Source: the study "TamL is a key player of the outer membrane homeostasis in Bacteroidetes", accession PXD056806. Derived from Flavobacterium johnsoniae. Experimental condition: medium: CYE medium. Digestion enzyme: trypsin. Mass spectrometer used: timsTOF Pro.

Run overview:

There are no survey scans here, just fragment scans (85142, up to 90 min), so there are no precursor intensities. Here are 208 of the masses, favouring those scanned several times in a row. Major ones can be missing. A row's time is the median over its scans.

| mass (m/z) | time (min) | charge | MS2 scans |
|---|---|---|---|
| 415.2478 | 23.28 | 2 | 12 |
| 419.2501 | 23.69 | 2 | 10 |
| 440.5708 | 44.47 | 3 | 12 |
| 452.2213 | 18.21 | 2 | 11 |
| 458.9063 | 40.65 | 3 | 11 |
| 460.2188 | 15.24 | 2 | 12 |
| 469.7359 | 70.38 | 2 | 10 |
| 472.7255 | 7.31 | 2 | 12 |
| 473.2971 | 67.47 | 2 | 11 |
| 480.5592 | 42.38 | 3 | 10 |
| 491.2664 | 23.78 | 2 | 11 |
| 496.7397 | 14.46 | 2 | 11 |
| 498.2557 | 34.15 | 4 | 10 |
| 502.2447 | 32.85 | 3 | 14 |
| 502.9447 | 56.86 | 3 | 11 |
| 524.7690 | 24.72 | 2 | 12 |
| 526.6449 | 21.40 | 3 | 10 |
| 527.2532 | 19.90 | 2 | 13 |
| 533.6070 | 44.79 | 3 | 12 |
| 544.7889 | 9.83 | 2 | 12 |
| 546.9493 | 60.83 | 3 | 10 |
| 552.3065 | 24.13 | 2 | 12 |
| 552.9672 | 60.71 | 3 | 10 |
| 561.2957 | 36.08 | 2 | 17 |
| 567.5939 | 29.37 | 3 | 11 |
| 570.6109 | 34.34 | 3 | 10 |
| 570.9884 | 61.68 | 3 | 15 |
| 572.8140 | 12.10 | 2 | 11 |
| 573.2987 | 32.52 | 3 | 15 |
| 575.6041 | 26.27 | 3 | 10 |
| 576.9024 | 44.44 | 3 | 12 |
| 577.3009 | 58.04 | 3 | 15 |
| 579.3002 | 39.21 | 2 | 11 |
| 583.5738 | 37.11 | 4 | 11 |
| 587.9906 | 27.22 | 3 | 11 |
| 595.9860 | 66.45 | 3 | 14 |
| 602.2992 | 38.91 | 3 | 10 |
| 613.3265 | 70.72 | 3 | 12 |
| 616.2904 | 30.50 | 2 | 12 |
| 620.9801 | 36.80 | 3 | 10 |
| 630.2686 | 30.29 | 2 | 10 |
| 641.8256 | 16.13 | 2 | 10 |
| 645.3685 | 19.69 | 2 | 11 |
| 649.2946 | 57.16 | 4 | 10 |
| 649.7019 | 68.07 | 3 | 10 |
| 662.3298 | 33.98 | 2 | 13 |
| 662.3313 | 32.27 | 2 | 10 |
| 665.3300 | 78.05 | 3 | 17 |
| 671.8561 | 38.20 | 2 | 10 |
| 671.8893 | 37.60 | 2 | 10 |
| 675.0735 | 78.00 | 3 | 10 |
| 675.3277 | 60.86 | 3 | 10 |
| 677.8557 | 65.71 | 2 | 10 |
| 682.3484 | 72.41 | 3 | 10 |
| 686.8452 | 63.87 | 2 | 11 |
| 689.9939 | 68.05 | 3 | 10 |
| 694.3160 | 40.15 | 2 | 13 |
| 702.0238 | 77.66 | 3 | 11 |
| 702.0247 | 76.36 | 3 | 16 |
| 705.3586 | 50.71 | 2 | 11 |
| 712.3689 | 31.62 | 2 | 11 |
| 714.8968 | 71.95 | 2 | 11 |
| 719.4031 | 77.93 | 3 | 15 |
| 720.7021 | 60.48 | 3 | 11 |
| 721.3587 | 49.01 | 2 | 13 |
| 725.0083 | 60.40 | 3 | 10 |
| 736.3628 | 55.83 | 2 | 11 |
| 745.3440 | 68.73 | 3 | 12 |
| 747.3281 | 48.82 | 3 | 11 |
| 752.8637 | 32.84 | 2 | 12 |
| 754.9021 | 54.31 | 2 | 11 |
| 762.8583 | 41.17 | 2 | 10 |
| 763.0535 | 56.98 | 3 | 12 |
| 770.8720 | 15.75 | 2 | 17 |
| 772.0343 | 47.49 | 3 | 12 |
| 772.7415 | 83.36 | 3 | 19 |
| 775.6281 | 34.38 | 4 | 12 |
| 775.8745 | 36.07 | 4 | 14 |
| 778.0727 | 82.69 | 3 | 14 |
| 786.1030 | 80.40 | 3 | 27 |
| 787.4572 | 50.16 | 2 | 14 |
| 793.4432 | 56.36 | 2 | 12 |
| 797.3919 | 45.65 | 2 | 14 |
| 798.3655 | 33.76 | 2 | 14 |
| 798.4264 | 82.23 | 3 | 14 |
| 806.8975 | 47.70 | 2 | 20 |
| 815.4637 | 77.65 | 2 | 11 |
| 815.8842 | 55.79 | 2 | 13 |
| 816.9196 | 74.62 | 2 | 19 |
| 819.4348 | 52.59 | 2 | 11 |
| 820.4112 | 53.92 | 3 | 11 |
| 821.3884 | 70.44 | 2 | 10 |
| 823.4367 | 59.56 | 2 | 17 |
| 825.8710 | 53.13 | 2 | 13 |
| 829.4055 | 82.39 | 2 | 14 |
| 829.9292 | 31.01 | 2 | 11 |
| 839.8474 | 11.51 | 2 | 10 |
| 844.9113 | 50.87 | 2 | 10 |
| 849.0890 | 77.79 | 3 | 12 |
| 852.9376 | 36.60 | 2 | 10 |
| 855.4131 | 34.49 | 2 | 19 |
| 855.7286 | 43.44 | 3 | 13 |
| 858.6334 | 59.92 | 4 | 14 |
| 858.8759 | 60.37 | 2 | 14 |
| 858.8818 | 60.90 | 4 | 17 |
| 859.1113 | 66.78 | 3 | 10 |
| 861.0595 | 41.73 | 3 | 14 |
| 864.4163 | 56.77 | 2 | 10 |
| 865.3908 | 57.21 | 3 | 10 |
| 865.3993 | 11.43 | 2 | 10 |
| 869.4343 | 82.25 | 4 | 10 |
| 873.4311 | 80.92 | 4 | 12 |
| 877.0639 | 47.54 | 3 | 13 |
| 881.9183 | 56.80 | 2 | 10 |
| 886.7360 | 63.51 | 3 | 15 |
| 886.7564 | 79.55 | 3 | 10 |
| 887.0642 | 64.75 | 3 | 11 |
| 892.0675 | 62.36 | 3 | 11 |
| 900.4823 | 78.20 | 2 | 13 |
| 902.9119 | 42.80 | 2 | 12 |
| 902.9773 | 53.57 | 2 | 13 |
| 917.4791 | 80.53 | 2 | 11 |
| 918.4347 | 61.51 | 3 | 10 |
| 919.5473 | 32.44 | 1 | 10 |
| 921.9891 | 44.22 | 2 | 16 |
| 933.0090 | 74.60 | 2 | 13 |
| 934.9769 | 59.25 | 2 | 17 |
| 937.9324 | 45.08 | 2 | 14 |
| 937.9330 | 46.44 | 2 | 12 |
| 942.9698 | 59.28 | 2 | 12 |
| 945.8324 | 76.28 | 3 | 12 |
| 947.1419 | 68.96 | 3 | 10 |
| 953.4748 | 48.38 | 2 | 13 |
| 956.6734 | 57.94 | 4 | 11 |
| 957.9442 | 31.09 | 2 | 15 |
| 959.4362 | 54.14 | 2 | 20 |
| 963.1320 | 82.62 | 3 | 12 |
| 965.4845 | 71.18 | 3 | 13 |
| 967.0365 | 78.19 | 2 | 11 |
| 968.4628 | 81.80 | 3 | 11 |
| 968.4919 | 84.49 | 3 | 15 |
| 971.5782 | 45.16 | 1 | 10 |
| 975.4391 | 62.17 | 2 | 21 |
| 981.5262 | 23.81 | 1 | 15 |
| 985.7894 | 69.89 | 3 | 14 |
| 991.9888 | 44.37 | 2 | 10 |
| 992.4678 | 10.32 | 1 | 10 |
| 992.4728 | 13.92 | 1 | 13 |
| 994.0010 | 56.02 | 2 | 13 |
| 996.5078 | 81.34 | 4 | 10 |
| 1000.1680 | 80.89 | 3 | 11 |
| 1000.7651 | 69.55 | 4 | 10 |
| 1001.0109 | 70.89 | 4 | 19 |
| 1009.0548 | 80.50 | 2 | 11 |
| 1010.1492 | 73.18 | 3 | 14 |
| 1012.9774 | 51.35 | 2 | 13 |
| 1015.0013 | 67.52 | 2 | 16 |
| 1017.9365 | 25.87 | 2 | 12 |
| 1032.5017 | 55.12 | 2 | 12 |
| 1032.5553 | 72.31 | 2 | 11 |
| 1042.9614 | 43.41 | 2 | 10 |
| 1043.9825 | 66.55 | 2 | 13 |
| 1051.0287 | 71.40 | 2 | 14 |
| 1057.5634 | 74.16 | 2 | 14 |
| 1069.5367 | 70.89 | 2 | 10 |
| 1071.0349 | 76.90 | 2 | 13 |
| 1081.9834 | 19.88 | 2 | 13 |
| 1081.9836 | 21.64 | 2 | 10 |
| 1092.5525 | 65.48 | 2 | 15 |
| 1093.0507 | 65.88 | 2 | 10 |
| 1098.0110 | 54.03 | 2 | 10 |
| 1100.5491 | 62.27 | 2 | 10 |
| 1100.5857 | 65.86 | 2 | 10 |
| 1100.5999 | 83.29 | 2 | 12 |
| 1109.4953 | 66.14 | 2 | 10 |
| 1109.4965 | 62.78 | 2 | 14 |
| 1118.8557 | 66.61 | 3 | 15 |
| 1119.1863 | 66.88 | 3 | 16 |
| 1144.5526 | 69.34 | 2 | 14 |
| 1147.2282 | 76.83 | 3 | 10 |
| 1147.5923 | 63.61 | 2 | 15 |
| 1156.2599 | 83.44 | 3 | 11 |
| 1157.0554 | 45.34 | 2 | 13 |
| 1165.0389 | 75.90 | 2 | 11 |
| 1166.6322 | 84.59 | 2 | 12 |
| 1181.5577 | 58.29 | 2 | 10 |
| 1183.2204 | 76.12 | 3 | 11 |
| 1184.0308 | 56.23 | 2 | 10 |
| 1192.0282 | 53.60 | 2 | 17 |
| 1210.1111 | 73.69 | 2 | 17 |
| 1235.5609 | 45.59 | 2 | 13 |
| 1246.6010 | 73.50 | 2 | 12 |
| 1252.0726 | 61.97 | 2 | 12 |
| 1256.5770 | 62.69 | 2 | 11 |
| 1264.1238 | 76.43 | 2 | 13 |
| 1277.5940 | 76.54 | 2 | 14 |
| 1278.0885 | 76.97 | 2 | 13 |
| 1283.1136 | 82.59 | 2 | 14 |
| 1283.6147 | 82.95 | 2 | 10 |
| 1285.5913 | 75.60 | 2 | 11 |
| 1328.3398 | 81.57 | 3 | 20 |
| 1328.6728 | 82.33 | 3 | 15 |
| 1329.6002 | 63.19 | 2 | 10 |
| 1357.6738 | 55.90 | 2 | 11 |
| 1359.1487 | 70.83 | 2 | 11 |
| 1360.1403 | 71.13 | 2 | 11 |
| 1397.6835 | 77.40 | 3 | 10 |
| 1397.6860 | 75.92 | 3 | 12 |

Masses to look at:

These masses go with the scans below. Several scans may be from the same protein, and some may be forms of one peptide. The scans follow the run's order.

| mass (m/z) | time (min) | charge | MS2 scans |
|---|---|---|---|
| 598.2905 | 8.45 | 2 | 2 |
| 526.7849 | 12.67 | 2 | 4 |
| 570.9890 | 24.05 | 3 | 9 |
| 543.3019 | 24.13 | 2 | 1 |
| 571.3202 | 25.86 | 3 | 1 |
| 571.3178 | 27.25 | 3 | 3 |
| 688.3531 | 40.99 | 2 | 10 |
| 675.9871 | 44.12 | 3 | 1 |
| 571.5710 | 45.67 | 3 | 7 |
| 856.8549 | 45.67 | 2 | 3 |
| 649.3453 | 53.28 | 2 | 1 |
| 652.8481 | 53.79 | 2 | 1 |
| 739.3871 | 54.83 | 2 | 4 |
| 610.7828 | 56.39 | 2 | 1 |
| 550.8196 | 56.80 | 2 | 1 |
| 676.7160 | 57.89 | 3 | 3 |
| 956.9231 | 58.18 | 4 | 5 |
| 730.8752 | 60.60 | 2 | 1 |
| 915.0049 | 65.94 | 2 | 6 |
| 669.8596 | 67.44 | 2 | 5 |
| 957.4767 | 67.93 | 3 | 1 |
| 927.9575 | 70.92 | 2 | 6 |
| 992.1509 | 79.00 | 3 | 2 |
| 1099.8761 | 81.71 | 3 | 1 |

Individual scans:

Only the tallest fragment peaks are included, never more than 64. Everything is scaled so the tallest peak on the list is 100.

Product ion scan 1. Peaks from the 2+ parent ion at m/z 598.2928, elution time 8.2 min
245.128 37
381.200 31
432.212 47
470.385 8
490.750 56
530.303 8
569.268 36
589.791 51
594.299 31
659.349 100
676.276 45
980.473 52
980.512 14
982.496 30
Fragment ions: y6 (659.349) | y9^2 (490.750) | y9 (980.473) | precursor-NH3^2 (589.791) | y5 (530.303)
ID: NTPSHEIGNAR (confidence 90%)
From: Phytoene/squalene synthetase (SAMN05444388_10340, A0A1M5KE82)

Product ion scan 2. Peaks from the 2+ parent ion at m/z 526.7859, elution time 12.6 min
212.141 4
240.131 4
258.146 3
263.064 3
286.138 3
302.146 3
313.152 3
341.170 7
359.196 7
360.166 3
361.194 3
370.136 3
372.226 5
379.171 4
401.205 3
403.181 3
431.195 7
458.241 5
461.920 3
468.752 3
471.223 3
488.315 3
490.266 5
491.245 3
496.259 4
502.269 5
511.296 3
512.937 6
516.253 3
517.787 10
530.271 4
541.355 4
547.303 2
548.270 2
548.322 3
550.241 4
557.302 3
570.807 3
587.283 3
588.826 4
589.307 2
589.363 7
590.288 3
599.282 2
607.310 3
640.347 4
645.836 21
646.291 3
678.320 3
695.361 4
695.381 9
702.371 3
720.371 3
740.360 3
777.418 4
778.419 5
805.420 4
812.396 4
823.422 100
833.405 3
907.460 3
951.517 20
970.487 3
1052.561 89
Fragment ions: y7 (823.422) | precursor (1052.561) | y8 (951.517) | precursor-H2O^2 (517.787) | b3 (359.196) | b7 (777.418) | b2-H2O (212.141) | int(TAVE) (401.205) | y2-H2O (258.146) | b5 (607.310) | b5-NH3 (590.288)
ID: TKEFTAVEK (confidence 99%)
From: ASCH domain-containing protein (Fjoh_3659, A5FDQ4)

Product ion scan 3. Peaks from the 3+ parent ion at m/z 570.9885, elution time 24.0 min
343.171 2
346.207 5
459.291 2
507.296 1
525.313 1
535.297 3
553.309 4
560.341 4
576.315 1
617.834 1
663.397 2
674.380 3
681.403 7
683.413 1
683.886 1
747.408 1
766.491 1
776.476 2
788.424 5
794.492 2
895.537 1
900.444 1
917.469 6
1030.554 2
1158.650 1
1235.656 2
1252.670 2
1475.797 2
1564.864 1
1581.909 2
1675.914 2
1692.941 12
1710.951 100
Fragment ions: precursor (1710.951) | b6 (681.403) | y9 (917.469) | y8 (788.424) | y4 (346.207) | b5 (553.309) | y6 (560.341) | y7 (674.380) | b5-H2O (535.297) | b7-H2O (776.476) | y5 (459.291) | b3 (343.171) | y15 (1581.909) | b14-H2O (1475.797) | b11-NH3 (1235.656) | y10 (1030.554) | b7 (794.492) | b11 (1252.670) | b6-H2O (663.397) | b11-H2O^2 (617.834) | a5 (525.313) | a7 (766.491) | b15 (1564.864) | y11 (1158.650) | b10^2 (576.315) | b14^2 (747.408) | y9-NH3 (900.444)
ID: EGRPIKIENNTIAGAK (confidence 99%)
From: 4Fe-4S ferredoxin, iron-sulfur binding domain protein (Fjoh_1635, A5FJF2)

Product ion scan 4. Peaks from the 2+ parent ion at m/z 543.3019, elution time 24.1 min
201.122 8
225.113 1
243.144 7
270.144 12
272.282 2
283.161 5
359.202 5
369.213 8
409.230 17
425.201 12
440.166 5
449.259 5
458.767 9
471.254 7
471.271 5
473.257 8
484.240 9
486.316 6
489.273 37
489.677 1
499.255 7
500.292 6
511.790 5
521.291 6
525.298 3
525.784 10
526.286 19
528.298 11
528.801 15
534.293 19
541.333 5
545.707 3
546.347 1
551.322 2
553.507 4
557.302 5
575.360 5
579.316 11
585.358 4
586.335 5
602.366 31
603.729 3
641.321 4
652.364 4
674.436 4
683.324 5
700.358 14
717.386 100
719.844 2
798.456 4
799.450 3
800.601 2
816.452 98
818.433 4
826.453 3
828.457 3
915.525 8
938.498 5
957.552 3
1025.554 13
Fragment ions: no assignments
ID: no peptide assigned

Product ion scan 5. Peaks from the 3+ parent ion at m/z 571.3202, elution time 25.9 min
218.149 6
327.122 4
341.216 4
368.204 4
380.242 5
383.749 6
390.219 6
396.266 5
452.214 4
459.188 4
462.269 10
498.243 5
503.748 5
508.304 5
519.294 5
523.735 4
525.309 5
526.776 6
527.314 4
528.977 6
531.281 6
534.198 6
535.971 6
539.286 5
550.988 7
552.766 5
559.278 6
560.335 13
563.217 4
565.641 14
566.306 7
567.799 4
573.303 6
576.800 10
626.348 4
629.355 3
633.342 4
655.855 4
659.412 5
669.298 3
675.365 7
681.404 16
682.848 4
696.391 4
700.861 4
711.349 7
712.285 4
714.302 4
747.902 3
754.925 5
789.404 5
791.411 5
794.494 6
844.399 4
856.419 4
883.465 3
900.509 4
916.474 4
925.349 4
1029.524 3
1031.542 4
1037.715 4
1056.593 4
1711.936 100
Compared with scan 3, this peptide measures about 1.00 Da heavier. The peaks in common include scan 3's b6, b7 and y6. Shifted by that mass, divided by the ion's charge: scan 3's b10^2 to 576.800, b14^2 to 747.902, y7 to 675.365, y8 to 789.404, y10 to 1031.542.
Fragment ions: precursor (1711.936) | b6 (681.404) | precursor-NH3^3 (565.641) | y6 (560.335) | b8^2 (462.269) | b10^2 (576.800) | y7 (675.365) | b7 (794.494) | y2 (218.149) | b9^2 (519.294) | y8 (789.404) | y14-NH3^2 (754.925) | y10 (1031.542) | b10-H2O^2 (567.799) | b14^2 (747.902)
ID: EGRPIKIENN[Deamidated]TIAGAK (confidence 65%)
From: 4Fe-4S ferredoxin, iron-sulfur binding domain protein (Fjoh_1635, A5FJF2), if the peptide is right

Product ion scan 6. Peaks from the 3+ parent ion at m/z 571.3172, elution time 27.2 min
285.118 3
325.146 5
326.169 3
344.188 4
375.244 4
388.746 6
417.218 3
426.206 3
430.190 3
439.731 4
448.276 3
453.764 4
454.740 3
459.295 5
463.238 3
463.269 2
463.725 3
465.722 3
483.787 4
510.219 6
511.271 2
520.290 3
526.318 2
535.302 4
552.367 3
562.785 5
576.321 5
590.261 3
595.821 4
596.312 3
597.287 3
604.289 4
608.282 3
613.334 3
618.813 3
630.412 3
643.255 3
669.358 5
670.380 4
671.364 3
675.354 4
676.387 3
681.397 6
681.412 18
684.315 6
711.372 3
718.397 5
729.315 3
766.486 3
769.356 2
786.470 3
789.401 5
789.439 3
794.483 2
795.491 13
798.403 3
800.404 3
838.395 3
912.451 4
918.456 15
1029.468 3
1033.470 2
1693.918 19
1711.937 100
Relative to scan 3, the neutral mass is about 0.99 Da heavier. Recurring here: that scan's b6, b7 and y5. Moved by the same mass: that scan's y7 to 675.354, y8 to 789.401, y9 to 918.456.
Fragment ions: y9 (918.456) | b6 (681.397) | b7-H2O^2 (388.746) | y8 (789.401) | y5 (459.295) | b8-NH3^2 (453.764) | b5-H2O (535.302) | y7 (675.354) | b11-NH3^2 (618.813) | y13-H2O^2 (676.387) | a7 (766.486) | b7 (794.483)
ID: EGRPIKIENN[Deamidated]TIAGAK (confidence 55%); or EGRPIKIEN[Deamidated]NTIAGAK (confidence 10%)
From: 4Fe-4S ferredoxin, iron-sulfur binding domain protein (Fjoh_1635, A5FJF2), if the peptide is right

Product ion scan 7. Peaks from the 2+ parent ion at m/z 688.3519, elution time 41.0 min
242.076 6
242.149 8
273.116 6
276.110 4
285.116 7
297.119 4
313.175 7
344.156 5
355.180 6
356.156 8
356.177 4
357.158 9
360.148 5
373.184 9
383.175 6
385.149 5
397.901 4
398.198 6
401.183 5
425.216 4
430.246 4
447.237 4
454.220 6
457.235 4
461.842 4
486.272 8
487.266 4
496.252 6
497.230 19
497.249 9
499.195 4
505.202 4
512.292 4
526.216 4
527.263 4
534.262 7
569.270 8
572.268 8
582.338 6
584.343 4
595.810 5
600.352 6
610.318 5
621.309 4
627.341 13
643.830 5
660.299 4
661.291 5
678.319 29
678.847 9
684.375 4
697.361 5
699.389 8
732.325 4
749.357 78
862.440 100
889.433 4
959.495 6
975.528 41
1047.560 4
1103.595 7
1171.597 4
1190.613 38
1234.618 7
Fragment ions: y8 (862.440) | y7 (749.357) | y9 (975.528) | y12 (1190.613) | y6 (678.319) | b6-NH3 (497.230) | b7 (627.341) | a5 (373.184) | int(GAI) (242.149) | y4 (534.262) | y11 (1103.595) | b5-H2O (383.175) | b3 (273.116) | b6-H2O (496.252) | y6-NH3 (661.291) | b5 (401.183) | y13-H2O^2 (643.830) | y12^2 (595.810) | b7-NH3 (610.318) | y5 (621.309) | y7-NH3 (732.325) | y6-H2O (660.299) | y3 (447.237)
ID: ANSGAIIAGSSWNK (confidence 65%); or ANSAGIIAGSSWNK (confidence 25%)
From: 4Fe-4S ferredoxin, iron-sulfur binding domain protein (Fjoh_1635, A5FJF2), if the peptide is right

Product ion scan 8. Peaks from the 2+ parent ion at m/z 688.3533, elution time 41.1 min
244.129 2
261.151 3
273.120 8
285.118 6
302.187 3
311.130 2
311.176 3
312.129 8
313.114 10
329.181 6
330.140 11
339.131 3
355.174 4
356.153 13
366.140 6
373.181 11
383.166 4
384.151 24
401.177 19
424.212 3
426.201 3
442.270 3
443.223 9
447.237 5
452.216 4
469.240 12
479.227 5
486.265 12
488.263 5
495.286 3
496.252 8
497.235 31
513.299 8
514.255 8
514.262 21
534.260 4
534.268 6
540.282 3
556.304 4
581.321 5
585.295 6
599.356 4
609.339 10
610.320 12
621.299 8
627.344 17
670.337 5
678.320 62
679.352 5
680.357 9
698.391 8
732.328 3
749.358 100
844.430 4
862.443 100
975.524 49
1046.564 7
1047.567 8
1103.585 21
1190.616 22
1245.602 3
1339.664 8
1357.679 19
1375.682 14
Fragment ions: y7 (749.358) | y8 (862.443) | y6 (678.320) | y9 (975.524) | b6-NH3 (497.235) | b5-NH3 (384.151) | y12 (1190.616) | b6 (514.262) | y11 (1103.585) | b5 (401.177) | b7 (627.344) | a6 (486.265) | b7-NH3 (610.320) | a5 (373.181) | b4 (330.140) | b4-NH3 (313.114) | b7-H2O (609.339) | b4-H2O (312.129) | b6-H2O (496.252) | y5 (621.299) | y10 M+1 (1047.567) | b3 (273.120) | b8 (698.391) | y10 (1046.564) | y4 (534.268) | int(SGAI) (329.181) | precursor-H2O^2 (679.352) | y3 (447.237) | y9^2 (488.263) | b5-H2O (383.166) | y8-H2O (844.430) | y7-NH3 (732.328) | y2-NH3 (244.129)
ID: ANSGAIIAGSSWNK (confidence 98%)
From: 4Fe-4S ferredoxin, iron-sulfur binding domain protein (Fjoh_1635, A5FJF2)

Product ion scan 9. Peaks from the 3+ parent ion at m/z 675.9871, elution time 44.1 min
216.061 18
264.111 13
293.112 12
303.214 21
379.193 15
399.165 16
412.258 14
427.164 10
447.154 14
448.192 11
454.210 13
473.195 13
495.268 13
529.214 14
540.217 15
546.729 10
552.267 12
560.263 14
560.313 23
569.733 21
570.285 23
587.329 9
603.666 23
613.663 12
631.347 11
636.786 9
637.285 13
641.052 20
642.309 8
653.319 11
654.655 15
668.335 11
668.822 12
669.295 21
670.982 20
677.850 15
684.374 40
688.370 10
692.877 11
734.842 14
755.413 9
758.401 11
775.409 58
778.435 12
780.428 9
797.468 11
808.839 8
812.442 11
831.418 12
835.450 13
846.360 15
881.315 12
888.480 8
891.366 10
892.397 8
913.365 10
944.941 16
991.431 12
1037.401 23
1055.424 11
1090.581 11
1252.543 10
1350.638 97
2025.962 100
Fragment ions: y8 (775.409) | y5 (560.313) | b8 (1037.401) | y2 (303.214) | b9^2 (569.733) | y17^2 (944.941) | precursor-CH4SO^3 (654.655) | b4 (560.263) | y10^2 (495.268) | y6 (631.347) | y7 (688.370) | y9 (888.480)
ID: HFQFESNM[Oxidation]TLSGAAADKR (confidence 99%)
From: 4Fe-4S ferredoxin, iron-sulfur binding domain protein (Fjoh_1635, A5FJF2)

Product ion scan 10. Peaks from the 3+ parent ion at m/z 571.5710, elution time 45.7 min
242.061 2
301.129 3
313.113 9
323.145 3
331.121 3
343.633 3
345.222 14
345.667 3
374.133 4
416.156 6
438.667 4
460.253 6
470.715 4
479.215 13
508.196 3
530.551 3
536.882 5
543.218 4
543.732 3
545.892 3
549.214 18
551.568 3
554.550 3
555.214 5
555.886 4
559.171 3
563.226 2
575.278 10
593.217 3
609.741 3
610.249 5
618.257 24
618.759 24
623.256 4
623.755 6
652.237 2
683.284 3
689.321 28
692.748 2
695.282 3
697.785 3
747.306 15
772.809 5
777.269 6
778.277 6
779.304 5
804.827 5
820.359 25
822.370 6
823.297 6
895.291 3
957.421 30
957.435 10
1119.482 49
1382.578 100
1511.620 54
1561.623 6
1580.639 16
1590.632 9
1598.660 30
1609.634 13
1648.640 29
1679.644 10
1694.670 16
Fragment ions: y11 (1382.578) | y12 (1511.620) | y13 (1598.660) | y8 (957.421) | y6 (689.321) | y7 (820.359) | y10^2 (618.257) | y10^2 M+1 (618.759) | y13-H2O (1580.639) | y12-H2O^2 (747.306) | y3 (345.222) | y8^2 (479.215) | y5 (575.278) | b3-H2O (313.113) | y4 (460.253) | int(DYH) (416.156) | b7-NH3^2 (438.667) | int(YH) (301.129) | y11-NH3^2 (683.284) | y10-NH3^2 (609.741) | b5 (593.217) | b3 (331.121) | int(FDYH) (563.226)
ID: NSEFDYHMNDDLGR (confidence 99%)
From: 4Fe-4S ferredoxin, iron-sulfur binding domain protein (Fjoh_1635, A5FJF2)

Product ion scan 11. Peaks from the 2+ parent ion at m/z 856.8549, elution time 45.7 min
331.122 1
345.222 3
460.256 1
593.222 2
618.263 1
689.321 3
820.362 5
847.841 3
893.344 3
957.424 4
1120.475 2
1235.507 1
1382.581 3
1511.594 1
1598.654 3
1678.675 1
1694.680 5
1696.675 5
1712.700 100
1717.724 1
Same neutral mass as scan 10, in a different charge state and at about the same time. The peaks in common include that scan's y4, y6, y7, y8, y10^2, y11, y12 and y13.
Fragment ions: precursor (1712.700) | y7 (820.362) | y8 (957.424) | y11 (1382.581) | precursor-H2O^2 (847.841) | y13 (1598.654) | y6 (689.321) | b7 (893.344) | y3 (345.222) | b5 (593.222) | y9 (1120.475) | y12 (1511.594) | y10^2 (618.263) | y4 (460.256) | y10 (1235.507) | b3 (331.122)
ID: NSEFDYHMNDDLGR (confidence 99%)
From: 4Fe-4S ferredoxin, iron-sulfur binding domain protein (Fjoh_1635, A5FJF2)

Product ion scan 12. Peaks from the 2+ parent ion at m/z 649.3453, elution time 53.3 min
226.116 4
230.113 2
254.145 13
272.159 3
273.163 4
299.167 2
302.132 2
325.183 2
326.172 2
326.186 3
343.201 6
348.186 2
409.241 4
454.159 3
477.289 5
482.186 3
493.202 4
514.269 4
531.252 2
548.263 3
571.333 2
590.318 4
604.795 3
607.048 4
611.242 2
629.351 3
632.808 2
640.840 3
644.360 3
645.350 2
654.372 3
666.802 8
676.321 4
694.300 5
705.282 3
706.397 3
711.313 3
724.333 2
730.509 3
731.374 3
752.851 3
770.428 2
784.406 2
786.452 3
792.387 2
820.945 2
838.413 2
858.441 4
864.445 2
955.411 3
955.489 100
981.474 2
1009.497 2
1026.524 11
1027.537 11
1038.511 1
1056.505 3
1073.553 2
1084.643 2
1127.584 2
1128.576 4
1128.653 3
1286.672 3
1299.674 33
Fragment ions: y8 (955.489) | b3-H2O (254.145) | y9 (1026.524) | b4 (343.201) | y7 (858.441) | int(PQ) (226.116) | y3 (409.241) | b3 (272.159) | precursor-NH3^2 (640.840) | b4-H2O (325.183) | y9-NH3 (1009.497) | b8-H2O (784.406) | y10 (1127.584)
ID: GLTAPQSFSYVK (confidence 80%)
From: ASCH domain-containing protein (Fjoh_3659, A5FDQ4), if the peptide is right

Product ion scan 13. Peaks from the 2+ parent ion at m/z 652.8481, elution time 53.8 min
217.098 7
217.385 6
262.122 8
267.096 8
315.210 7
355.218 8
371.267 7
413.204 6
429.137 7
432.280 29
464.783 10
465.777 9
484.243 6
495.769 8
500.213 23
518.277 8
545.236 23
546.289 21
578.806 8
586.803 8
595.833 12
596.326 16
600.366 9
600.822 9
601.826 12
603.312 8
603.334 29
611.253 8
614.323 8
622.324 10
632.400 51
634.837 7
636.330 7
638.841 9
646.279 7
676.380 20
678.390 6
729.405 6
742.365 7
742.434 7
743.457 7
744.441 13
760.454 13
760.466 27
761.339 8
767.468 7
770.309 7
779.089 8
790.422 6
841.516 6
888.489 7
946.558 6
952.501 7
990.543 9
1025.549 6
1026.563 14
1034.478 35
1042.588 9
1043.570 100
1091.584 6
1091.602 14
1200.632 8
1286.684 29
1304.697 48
Fragment ions: y10 (1043.570) | y6 (632.400) | y4 (432.280) | b5 (545.236) | y10-NH3 (1026.563) | y7 (760.454) | y11^2 (595.833) | y9-H2O^2 (464.783) | b2 (262.122) | b4-NH3 (429.137) | y7-H2O (742.434) | y9 (946.558) | y8-H2O (841.516) | y10-H2O (1025.549)
ID: NFN[Ammonia-loss]SVQSITLAK (confidence 90%)
From: 4Fe-4S ferredoxin, iron-sulfur binding domain protein (Fjoh_1635, A5FJF2)

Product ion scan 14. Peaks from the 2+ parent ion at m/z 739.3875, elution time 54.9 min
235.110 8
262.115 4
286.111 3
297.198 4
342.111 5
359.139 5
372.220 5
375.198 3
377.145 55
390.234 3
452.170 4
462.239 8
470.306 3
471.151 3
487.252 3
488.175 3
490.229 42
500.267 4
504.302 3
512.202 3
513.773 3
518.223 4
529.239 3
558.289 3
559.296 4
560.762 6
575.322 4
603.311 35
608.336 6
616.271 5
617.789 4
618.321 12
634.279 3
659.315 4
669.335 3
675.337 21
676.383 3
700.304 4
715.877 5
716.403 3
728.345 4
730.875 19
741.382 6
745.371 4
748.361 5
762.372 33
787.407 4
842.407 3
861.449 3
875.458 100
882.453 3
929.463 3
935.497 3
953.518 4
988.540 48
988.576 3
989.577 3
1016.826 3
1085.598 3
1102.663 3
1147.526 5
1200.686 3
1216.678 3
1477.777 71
Fragment ions: y8 (875.458) | b3 (377.145) | y9 (988.540) | b4 (490.229) | b5 (603.311) | y7 (762.372) | y6 (675.337) | precursor-NH3^2 (730.875) | y5 (618.321) | a2 (235.110) | y11^2 (608.336) | y3-H2O (372.220) | a5 (575.322) | y3 (390.234) | y4-NH3 (487.252) | b6 (716.403)
ID: DFNLIISGNNDKK (confidence 99%)
From: Glycosyltransferase involved in cell wall bisynthesis (SAMN05444388_105262, A0A1M5P7C7)

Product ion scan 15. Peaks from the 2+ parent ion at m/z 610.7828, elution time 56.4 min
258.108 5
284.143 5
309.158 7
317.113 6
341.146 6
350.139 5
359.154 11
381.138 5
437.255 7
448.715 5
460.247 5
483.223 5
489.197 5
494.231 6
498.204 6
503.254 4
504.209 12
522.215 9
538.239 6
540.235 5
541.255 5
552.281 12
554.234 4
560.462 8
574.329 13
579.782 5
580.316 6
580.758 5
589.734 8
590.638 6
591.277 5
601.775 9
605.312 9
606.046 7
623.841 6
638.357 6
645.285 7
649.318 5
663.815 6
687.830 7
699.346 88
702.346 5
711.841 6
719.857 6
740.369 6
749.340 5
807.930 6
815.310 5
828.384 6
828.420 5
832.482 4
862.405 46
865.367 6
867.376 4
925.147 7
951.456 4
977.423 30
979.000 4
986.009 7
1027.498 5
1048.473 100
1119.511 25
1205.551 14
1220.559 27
Fragment ions: y8 (1048.473) | y5 (699.346) | y6 (862.405) | y7 (977.423) | precursor (1220.559) | y9 (1119.511) | b5-H2O (504.209) | y4 (552.281) | b4 (359.154) | precursor-H2O^2 (601.775) | b5 (522.215) | y3 (437.255) | b4-H2O (341.146) | b8-H2O (865.367) | int(AAD) (258.108)
ID: TAADYFDVYR (confidence 99%)
From: Glycosyltransferase involved in cell wall bisynthesis (SAMN05444388_105262, A0A1M5P7C7)

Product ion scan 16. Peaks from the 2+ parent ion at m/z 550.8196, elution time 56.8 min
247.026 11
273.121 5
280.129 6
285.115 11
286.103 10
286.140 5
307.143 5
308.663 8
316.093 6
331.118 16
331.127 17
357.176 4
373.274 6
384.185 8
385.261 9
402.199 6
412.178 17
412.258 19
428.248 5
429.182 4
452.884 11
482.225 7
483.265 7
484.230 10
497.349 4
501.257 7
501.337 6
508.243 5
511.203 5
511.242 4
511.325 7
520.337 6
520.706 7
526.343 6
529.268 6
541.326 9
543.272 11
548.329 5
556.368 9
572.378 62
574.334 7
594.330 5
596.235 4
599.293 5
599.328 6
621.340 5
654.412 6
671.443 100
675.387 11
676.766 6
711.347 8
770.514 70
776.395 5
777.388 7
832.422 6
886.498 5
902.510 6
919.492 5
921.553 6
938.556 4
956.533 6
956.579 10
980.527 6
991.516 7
Fragment ions: y6 (671.443) | y7 (770.514) | y5 (572.378) | int(VAQL) (412.258) | b5-H2O (412.178) | b4 (331.127) | y9 (956.579) | y6-NH3 (654.412) | y3 (373.274) | b6 (529.268) | y4 (501.337) | int(N[Deamidated]AV) (286.140) | b6-H2O (511.242)
ID: GSN[Deamidated]AVVAQLIK (confidence 95%)
From: 4Fe-4S ferredoxin, iron-sulfur binding domain protein (Fjoh_1635, A5FJF2)

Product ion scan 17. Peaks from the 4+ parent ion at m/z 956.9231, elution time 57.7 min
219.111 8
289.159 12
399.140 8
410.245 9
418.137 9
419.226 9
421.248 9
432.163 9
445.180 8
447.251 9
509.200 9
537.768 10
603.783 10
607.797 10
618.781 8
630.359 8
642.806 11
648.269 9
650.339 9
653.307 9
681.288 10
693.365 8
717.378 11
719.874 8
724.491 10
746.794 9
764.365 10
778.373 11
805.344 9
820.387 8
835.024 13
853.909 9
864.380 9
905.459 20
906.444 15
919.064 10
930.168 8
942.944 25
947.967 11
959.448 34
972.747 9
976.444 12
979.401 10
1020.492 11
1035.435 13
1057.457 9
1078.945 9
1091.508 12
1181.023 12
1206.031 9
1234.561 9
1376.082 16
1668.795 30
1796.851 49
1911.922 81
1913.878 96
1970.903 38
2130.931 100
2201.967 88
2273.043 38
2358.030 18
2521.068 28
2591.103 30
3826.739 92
Fragment ions: y20 (2130.931) | y21 (2201.967) | y17 (1796.851) | y19 (1970.903) | y22 (2273.043) | y15 (1668.795) | b25 (2591.103) | y8 (905.459) | y26^2 (1376.082) | y9 (1020.492) | b10^2 (537.768) | y28^3 (979.401) | b11 (1234.561) | b21^2 (1078.945) | y20-NH3^2 (1057.457) | b12^2 (653.307) | y25^3 (864.380)
ID: VVGKDEFNNAC[Carbamidomethyl]AC[Carbamidomethyl]SAAC[Carbamidomethyl]SSGAMVFGDVN[Deamidated]DKESEVAK (confidence 35%)
From: 4Fe-4S ferredoxin, iron-sulfur binding domain protein (Fjoh_1635, A5FJF2), if the peptide is right

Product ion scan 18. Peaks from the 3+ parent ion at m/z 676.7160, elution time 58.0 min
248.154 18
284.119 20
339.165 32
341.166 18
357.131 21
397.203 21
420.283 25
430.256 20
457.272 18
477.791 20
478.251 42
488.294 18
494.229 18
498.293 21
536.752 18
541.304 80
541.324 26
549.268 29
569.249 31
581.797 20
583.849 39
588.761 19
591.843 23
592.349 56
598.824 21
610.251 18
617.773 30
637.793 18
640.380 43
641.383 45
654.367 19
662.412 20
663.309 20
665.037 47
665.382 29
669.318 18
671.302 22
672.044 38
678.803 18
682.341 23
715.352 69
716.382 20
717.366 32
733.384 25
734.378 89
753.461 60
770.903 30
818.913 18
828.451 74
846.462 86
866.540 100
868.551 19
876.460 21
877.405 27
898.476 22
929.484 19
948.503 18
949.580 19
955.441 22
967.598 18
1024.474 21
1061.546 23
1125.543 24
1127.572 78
Fragment ions: b9 (866.540) | y8 (846.462) | b6 (541.304) | y8-H2O (828.451) | y7-H2O (715.352) | b8 (753.461) | b7 (640.380) | y4 (478.251) | b11^2 (541.324) | y7 (733.384) | y10 (1061.546) | b12^2 (591.843) | y11^2 (581.797) | b10-H2O (949.580) | y9-H2O (929.484) | b10 (967.598)
ID: AKGGQVVLLTNTLASPTTEK (confidence 90%)
From: 4Fe-4S ferredoxin, iron-sulfur binding domain protein (Fjoh_1635, A5FJF2)

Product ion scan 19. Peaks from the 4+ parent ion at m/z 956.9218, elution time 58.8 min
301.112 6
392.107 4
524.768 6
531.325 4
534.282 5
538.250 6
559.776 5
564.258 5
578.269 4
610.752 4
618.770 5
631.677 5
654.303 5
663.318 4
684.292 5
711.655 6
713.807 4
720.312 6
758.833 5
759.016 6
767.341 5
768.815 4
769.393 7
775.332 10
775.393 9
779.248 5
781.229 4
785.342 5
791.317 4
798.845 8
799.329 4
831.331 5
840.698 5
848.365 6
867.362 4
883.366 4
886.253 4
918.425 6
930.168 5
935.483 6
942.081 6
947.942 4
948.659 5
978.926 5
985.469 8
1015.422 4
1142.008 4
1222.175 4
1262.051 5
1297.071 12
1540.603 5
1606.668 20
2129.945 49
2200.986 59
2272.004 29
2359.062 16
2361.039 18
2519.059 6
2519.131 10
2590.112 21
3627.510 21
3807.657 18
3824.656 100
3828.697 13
Fragment ions: precursor (3824.656) | y21 (2200.986) | y20 (2129.945) | y22 (2272.004) | y25 (2590.112) | b15-H2O (1606.668) | y23 (2359.062) | b7 (775.393) | y19^2 (985.469) | y24 (2519.059) | b16^2 (848.365) | int(N[Deamidated]NA) (301.112) | b10^2 (538.250) | b14-NH3^2 (768.815) | b19^2 (1015.422) | int(C[Carbamidomethyl]AC[Carbamidomethyl]) (392.107)
ID: VVGKDEFN[Deamidated]NAC[Carbamidomethyl]AC[Carbamidomethyl]SAAC[Carbamidomethyl]SSGAMVFGDVNDKESEVAK (confidence 40%); or VVGKDEFNN[Deamidated]AC[Carbamidomethyl]AC[Carbamidomethyl]SAAC[Carbamidomethyl]SSGAMVFGDVNDKESEVAK (confidence 35%)
From: 4Fe-4S ferredoxin, iron-sulfur binding domain protein (Fjoh_1635, A5FJF2), if the peptide is right

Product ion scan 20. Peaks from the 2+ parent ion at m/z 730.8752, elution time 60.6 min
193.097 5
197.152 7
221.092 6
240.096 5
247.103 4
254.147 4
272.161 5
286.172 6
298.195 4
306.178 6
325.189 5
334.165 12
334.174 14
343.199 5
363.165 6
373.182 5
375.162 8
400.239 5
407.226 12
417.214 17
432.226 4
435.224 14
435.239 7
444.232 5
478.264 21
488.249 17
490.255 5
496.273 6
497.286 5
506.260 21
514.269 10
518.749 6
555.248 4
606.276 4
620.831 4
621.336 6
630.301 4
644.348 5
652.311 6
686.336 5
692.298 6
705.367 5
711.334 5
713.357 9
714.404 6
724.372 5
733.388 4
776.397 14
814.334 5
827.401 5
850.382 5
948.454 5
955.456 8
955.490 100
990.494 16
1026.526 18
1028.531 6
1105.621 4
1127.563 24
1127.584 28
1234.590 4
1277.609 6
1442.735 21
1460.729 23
Fragment ions: y8 (955.490) | y10 (1127.563) | y4-H2O (478.264) | b5 (506.260) | y9 (1026.526) | b4-H2O (417.214) | b5-H2O (488.249) | b3 (334.174) | b4 (435.224) | a4 (407.226) | b7-H2O (713.357) | y4 (496.273) | y11^2 M+1 (621.336) | b2 (221.092) | a3 (306.178) | int(QSF) (363.165) | a2 (193.097) | int(GLTA) (343.199) | int(GLT) (272.161) | b9-NH3 (948.454) | y11^2 (620.831)
ID: YGLTAPQSFSYVK (confidence 90%)
From: ASCH domain-containing protein (Fjoh_3659, A5FDQ4)

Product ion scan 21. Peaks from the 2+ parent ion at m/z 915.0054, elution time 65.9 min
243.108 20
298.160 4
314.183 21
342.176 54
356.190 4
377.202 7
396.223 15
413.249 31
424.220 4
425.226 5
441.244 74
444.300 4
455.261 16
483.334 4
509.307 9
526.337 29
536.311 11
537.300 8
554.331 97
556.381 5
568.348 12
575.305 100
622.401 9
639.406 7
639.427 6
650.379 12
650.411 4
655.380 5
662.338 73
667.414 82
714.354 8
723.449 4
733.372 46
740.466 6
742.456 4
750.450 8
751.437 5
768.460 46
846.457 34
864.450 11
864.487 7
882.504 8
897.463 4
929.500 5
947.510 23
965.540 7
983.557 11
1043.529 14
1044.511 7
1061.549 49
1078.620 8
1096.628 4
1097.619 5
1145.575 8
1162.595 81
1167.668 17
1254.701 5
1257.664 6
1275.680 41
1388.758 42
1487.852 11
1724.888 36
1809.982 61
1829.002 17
Against scan 18, the neutral mass is about 199.13 Da lighter. Shared peaks include that scan's y7, y8 and y10. Shifted by that mass: scan 18's b6 to 342.176 (b4 here), b7 to 441.244 (b5 here), b8 to 554.331 (b6 here), b9 to 667.414 (b7 here), b10 to 768.460 (b8 here).
Fragment ions: y5 (575.305) | b6 (554.331) | b7 (667.414) | y11 (1162.595) | b5 (441.244) | y6 (662.338) | b4 (342.176) | y10 (1061.549) | b8 (768.460) | y7 (733.372) | y13 (1388.758) | y12 (1275.680) | y8 (846.457) | a5 (413.249) | a6 (526.337) | y9 (947.510) | a4 (314.183) | b3 (243.108) | precursor (1829.002) | b12 (1167.668) | y10-H2O (1043.529) | b7-NH3 (650.379) | b6-H2O (536.311) | y14 (1487.852) | b10 (983.557) | y11-NH3 (1145.575) | b9 (882.504) | b8-H2O (750.450) | b6-NH3 (537.300) | b11-H2O (1078.620) | b10-H2O (965.540) | b9-H2O (864.487) | y3 (377.202) | y10-NH3 (1044.511) | a8 (740.466) | y12-H2O (1257.664) | y9-H2O (929.500) | b8-NH3 (751.437) | b13 (1254.701) | b5-NH3 (424.220) | b11 (1096.628)
ID: GGQVVLLTNTLASPTTEK (confidence 99%)
From: 4Fe-4S ferredoxin, iron-sulfur binding domain protein (Fjoh_1635, A5FJF2)

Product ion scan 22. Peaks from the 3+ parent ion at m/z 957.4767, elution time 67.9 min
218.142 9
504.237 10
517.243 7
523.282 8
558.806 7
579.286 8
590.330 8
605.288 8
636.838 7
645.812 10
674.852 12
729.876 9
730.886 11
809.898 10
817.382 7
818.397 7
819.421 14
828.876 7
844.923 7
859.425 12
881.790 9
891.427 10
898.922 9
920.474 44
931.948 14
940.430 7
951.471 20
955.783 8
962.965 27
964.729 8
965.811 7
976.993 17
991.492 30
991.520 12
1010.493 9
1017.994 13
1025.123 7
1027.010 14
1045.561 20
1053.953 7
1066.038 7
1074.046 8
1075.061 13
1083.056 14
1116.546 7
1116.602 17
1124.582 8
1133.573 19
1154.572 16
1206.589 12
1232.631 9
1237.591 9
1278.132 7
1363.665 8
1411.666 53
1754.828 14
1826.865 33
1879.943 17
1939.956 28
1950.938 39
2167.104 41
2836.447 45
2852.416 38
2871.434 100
Fragment ions: y9 (920.474) | b19 (1950.938) | y10 (991.492) | y20^2 (962.965) | b9 (1045.561) | precursor-H2O^3 (951.471) | b22^2 (1133.573) | b10 (1116.602) | b18 (1879.943) | y11 (1154.572) | y8 (819.421) | b18-NH3^2 (931.948) | b21^2 (1083.056) | y18 (1754.828) | b20-NH3^2 (1017.994) | y5 (504.237) | b14^2 (729.876) | y21-H2O^2 (1010.493) | b22-H2O^2 (1124.582) | y6 (605.288) | b5 (590.330) | b9^2 (523.282) | b21-H2O^2 (1074.046) | b10^2 (558.806)
ID: KFNLSNEIVAN[Deamidated]GGLNGSYATITTADGNK (confidence 60%); or KFNLSNEIVANGGLN[Deamidated]GSYATITTADGNK (confidence 25%)
From: 4Fe-4S ferredoxin, iron-sulfur binding domain protein (Fjoh_1635, A5FJF2)

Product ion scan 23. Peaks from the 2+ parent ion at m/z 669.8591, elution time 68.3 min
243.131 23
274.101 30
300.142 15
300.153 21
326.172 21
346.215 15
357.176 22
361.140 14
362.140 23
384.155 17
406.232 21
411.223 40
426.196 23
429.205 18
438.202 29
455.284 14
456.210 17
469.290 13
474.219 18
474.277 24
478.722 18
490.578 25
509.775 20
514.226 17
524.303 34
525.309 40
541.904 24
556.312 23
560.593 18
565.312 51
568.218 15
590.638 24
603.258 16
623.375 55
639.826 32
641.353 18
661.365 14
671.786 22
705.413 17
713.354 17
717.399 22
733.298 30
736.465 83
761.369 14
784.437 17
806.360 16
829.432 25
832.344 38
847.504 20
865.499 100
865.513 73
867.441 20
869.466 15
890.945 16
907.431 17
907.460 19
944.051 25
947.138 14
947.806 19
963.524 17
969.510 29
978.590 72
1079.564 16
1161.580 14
Fragment ions: y7 (865.499) | y6 (736.465) | y8 (978.590) | y5 (623.375) | y3 (411.223) | y4 (524.303) | int(SGE) (274.101) | int(GEL) (300.153) | y7-H2O (847.504) | b5 (474.219) | b5-H2O (456.210) | b6 (603.258) | b4 (361.140) | int(LELV) (455.284)
ID: SSGELELVLYTK (confidence 99%)
From: 4Fe-4S ferredoxin, iron-sulfur binding domain protein (Fjoh_1635, A5FJF2)

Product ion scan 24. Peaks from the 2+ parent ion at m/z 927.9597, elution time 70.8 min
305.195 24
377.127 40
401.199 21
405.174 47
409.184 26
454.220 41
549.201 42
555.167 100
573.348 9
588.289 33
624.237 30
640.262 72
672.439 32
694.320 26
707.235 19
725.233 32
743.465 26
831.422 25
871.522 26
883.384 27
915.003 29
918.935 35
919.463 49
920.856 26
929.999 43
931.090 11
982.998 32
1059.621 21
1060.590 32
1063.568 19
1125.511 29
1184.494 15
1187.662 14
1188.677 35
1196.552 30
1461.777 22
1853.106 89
Fragment ions: b4 (555.167) | b3-H2O (377.127) | precursor-H2O^2 (918.935) | y6 (672.439) | y7 (743.465) | y8 (871.522) | y10 (1059.621) | y11 (1187.662)
ID: C[Carbamidomethyl]SFC[Carbamidomethyl]IQSTQAVILEAK (confidence 90%)
From: 4Fe-4S ferredoxin, iron-sulfur binding domain protein (Fjoh_1635, A5FJF2)

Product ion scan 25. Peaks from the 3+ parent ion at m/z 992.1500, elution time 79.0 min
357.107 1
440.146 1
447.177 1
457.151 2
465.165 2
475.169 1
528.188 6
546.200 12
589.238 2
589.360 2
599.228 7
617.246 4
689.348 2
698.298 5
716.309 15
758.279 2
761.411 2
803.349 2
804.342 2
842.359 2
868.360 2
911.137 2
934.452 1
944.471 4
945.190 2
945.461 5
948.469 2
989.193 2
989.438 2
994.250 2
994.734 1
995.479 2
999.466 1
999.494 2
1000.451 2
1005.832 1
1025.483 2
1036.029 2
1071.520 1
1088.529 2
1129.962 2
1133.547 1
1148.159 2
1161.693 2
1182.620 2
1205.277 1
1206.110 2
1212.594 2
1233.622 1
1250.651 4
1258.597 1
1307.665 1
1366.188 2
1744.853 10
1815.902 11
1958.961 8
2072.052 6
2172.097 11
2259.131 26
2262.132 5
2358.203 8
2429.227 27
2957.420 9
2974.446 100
Fragment ions: precursor (2974.446) | y23 (2429.227) | y21 (2259.131) | b7 (716.309) | b5 (546.200) | y16 (1815.902) | y20 (2172.097) | y15 (1744.853) | y22 (2358.203) | b6-H2O (599.228) | b5-H2O (528.188) | b7-H2O (698.298) | b6 (617.246) | y24^2 (1250.651) | b11 (1088.529) | b8 (803.349) | y23-H2O^2 (1206.110) | b13-H2O (1212.594) | b4-H2O (457.151) | y19^2 (1036.029) | y5 (589.360) | y7 (761.411) | b4 (475.169) | a4 (447.177) | b10-H2O (999.466)
ID: EDETAAVSTIAAAAPHYLESWGDVEITK (confidence 90%)
From: 4Fe-4S ferredoxin, iron-sulfur binding domain protein (Fjoh_1635, A5FJF2)

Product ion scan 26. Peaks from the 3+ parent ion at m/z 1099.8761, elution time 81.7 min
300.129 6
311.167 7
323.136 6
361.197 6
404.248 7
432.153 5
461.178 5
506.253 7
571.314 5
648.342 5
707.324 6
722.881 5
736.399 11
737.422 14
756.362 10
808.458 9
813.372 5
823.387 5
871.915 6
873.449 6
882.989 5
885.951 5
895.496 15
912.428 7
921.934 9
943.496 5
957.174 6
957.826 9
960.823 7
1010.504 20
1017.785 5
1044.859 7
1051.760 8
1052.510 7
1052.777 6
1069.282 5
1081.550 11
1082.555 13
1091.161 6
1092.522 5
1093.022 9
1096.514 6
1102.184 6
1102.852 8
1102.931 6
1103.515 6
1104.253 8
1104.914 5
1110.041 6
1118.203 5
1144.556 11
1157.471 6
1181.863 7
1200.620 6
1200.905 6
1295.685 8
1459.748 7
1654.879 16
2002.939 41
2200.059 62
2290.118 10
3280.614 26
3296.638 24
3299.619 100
Fragment ions: b21-NH3 (2200.059) | b19 (2002.939) | y10 (1010.504) | y16 (1654.879) | y9 (895.496) | y7 (737.422) | y11 M+1 (1082.555) | b22^2 (1144.556) | y11 (1081.550) | b15-H2O^2 (756.362) | y8 (808.458) | y13 (1295.685) | y4 (404.248) | b20^2 (1052.510) | b14-NH3^2 (707.324) | y13^2 (648.342) | b16-H2O^2 (813.372) | b4 (432.153)
ID: DMNAGSVHTLIM[Oxidation]SGVNPVYTLADSASFVSGLK (confidence 85%)
From: 4Fe-4S ferredoxin, iron-sulfur binding domain protein (Fjoh_1635, A5FJF2)

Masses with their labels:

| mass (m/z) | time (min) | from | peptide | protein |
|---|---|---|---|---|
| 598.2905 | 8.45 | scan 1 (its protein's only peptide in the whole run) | NTPSHEIGNAR | Phytoene/squalene synthetase (A0A1M5KE82) (rests on one peptide) |
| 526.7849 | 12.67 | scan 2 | TKEFTAVEK | ASCH domain-containing protein (A5FDQ4) |
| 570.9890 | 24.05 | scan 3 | EGRPIKIENNTIAGAK | 4Fe-4S ferredoxin, iron-sulfur binding domain protein (A5FJF2) |
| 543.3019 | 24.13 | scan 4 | no label | - |
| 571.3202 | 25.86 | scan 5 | EGRPIKIENN[Deamidated]TIAGAK (uncertain) | 4Fe-4S ferredoxin, iron-sulfur binding domain protein (A5FJF2), if the peptide is right |
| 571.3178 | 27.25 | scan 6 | EGRPIKIENN[Deamidated]TIAGAK (uncertain) | 4Fe-4S ferredoxin, iron-sulfur binding domain protein (A5FJF2), if the peptide is right |
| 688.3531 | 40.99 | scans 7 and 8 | ANSGAIIAGSSWNK | 4Fe-4S ferredoxin, iron-sulfur binding domain protein (A5FJF2) |
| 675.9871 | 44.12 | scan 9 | HFQFESNM[Oxidation]TLSGAAADKR | 4Fe-4S ferredoxin, iron-sulfur binding domain protein (A5FJF2) |
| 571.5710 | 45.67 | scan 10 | NSEFDYHMNDDLGR | 4Fe-4S ferredoxin, iron-sulfur binding domain protein (A5FJF2) |
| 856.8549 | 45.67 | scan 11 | NSEFDYHMNDDLGR | 4Fe-4S ferredoxin, iron-sulfur binding domain protein (A5FJF2) |
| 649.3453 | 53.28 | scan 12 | GLTAPQSFSYVK (uncertain) | ASCH domain-containing protein (A5FDQ4), if the peptide is right |
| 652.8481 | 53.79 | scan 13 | NFN[Ammonia-loss]SVQSITLAK | 4Fe-4S ferredoxin, iron-sulfur binding domain protein (A5FJF2) |
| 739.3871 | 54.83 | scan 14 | DFNLIISGNNDKK | Glycosyltransferase involved in cell wall bisynthesis (A0A1M5P7C7) |
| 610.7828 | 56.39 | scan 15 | TAADYFDVYR | Glycosyltransferase involved in cell wall bisynthesis (A0A1M5P7C7) |
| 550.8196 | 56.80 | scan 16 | GSN[Deamidated]AVVAQLIK | 4Fe-4S ferredoxin, iron-sulfur binding domain protein (A5FJF2) |
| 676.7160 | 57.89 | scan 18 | AKGGQVVLLTNTLASPTTEK | 4Fe-4S ferredoxin, iron-sulfur binding domain protein (A5FJF2) |
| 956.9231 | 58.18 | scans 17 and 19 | VVGKDEFN[Deamidated]NAC[Carbamidomethyl]AC[Carbamidomethyl]SAAC[Carbamidomethyl]SSGAMVFGDVNDKESEVAK (only a guess) | 4Fe-4S ferredoxin, iron-sulfur binding domain protein (A5FJF2), if the peptide is right |
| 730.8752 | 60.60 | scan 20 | YGLTAPQSFSYVK | ASCH domain-containing protein (A5FDQ4) |
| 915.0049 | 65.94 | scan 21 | GGQVVLLTNTLASPTTEK | 4Fe-4S ferredoxin, iron-sulfur binding domain protein (A5FJF2) |
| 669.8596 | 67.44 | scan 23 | SSGELELVLYTK | 4Fe-4S ferredoxin, iron-sulfur binding domain protein (A5FJF2) |
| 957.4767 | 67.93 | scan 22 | KFNLSNEIVAN[Deamidated]GGLNGSYATITTADGNK (site uncertain) | 4Fe-4S ferredoxin, iron-sulfur binding domain protein (A5FJF2) |
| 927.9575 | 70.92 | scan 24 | C[Carbamidomethyl]SFC[Carbamidomethyl]IQSTQAVILEAK | 4Fe-4S ferredoxin, iron-sulfur binding domain protein (A5FJF2) |
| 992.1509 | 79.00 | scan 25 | EDETAAVSTIAAAAPHYLESWGDVEITK | 4Fe-4S ferredoxin, iron-sulfur binding domain protein (A5FJF2) |
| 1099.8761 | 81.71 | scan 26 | DMNAGSVHTLIM[Oxidation]SGVNPVYTLADSASFVSGLK | 4Fe-4S ferredoxin, iron-sulfur binding domain protein (A5FJF2) |

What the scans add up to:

- Scans 2 and 20: 2 peptides of ASCH domain-containing protein (Fjoh_3659, A5FDQ4). These scans cover residues 69-77 and 111-123 of its 124 residues. Scan 12 may belong here too.
- Scans 3, 8, 9, 10, 11, 13, 16, 18, 21, 22, 23, 24, 25 and 26: 13 peptides of 4Fe-4S ferredoxin, iron-sulfur binding domain protein (Fjoh_1635, A5FJF2). These scans cover residues 114-129, 177-196, 279-296, 384-426, 438-465, 504-517, 550-561, 600-627, 672-683, 904-917 and 935-950 of its 1019 residues. Scans 5, 6, 7, 17 and 19 may belong here too.
- Scans 14 and 15: 2 peptides of Glycosyltransferase involved in cell wall bisynthesis (SAMN05444388_105262, A0A1M5P7C7). These scans cover residues 208-220 and 343-352 of its 356 residues.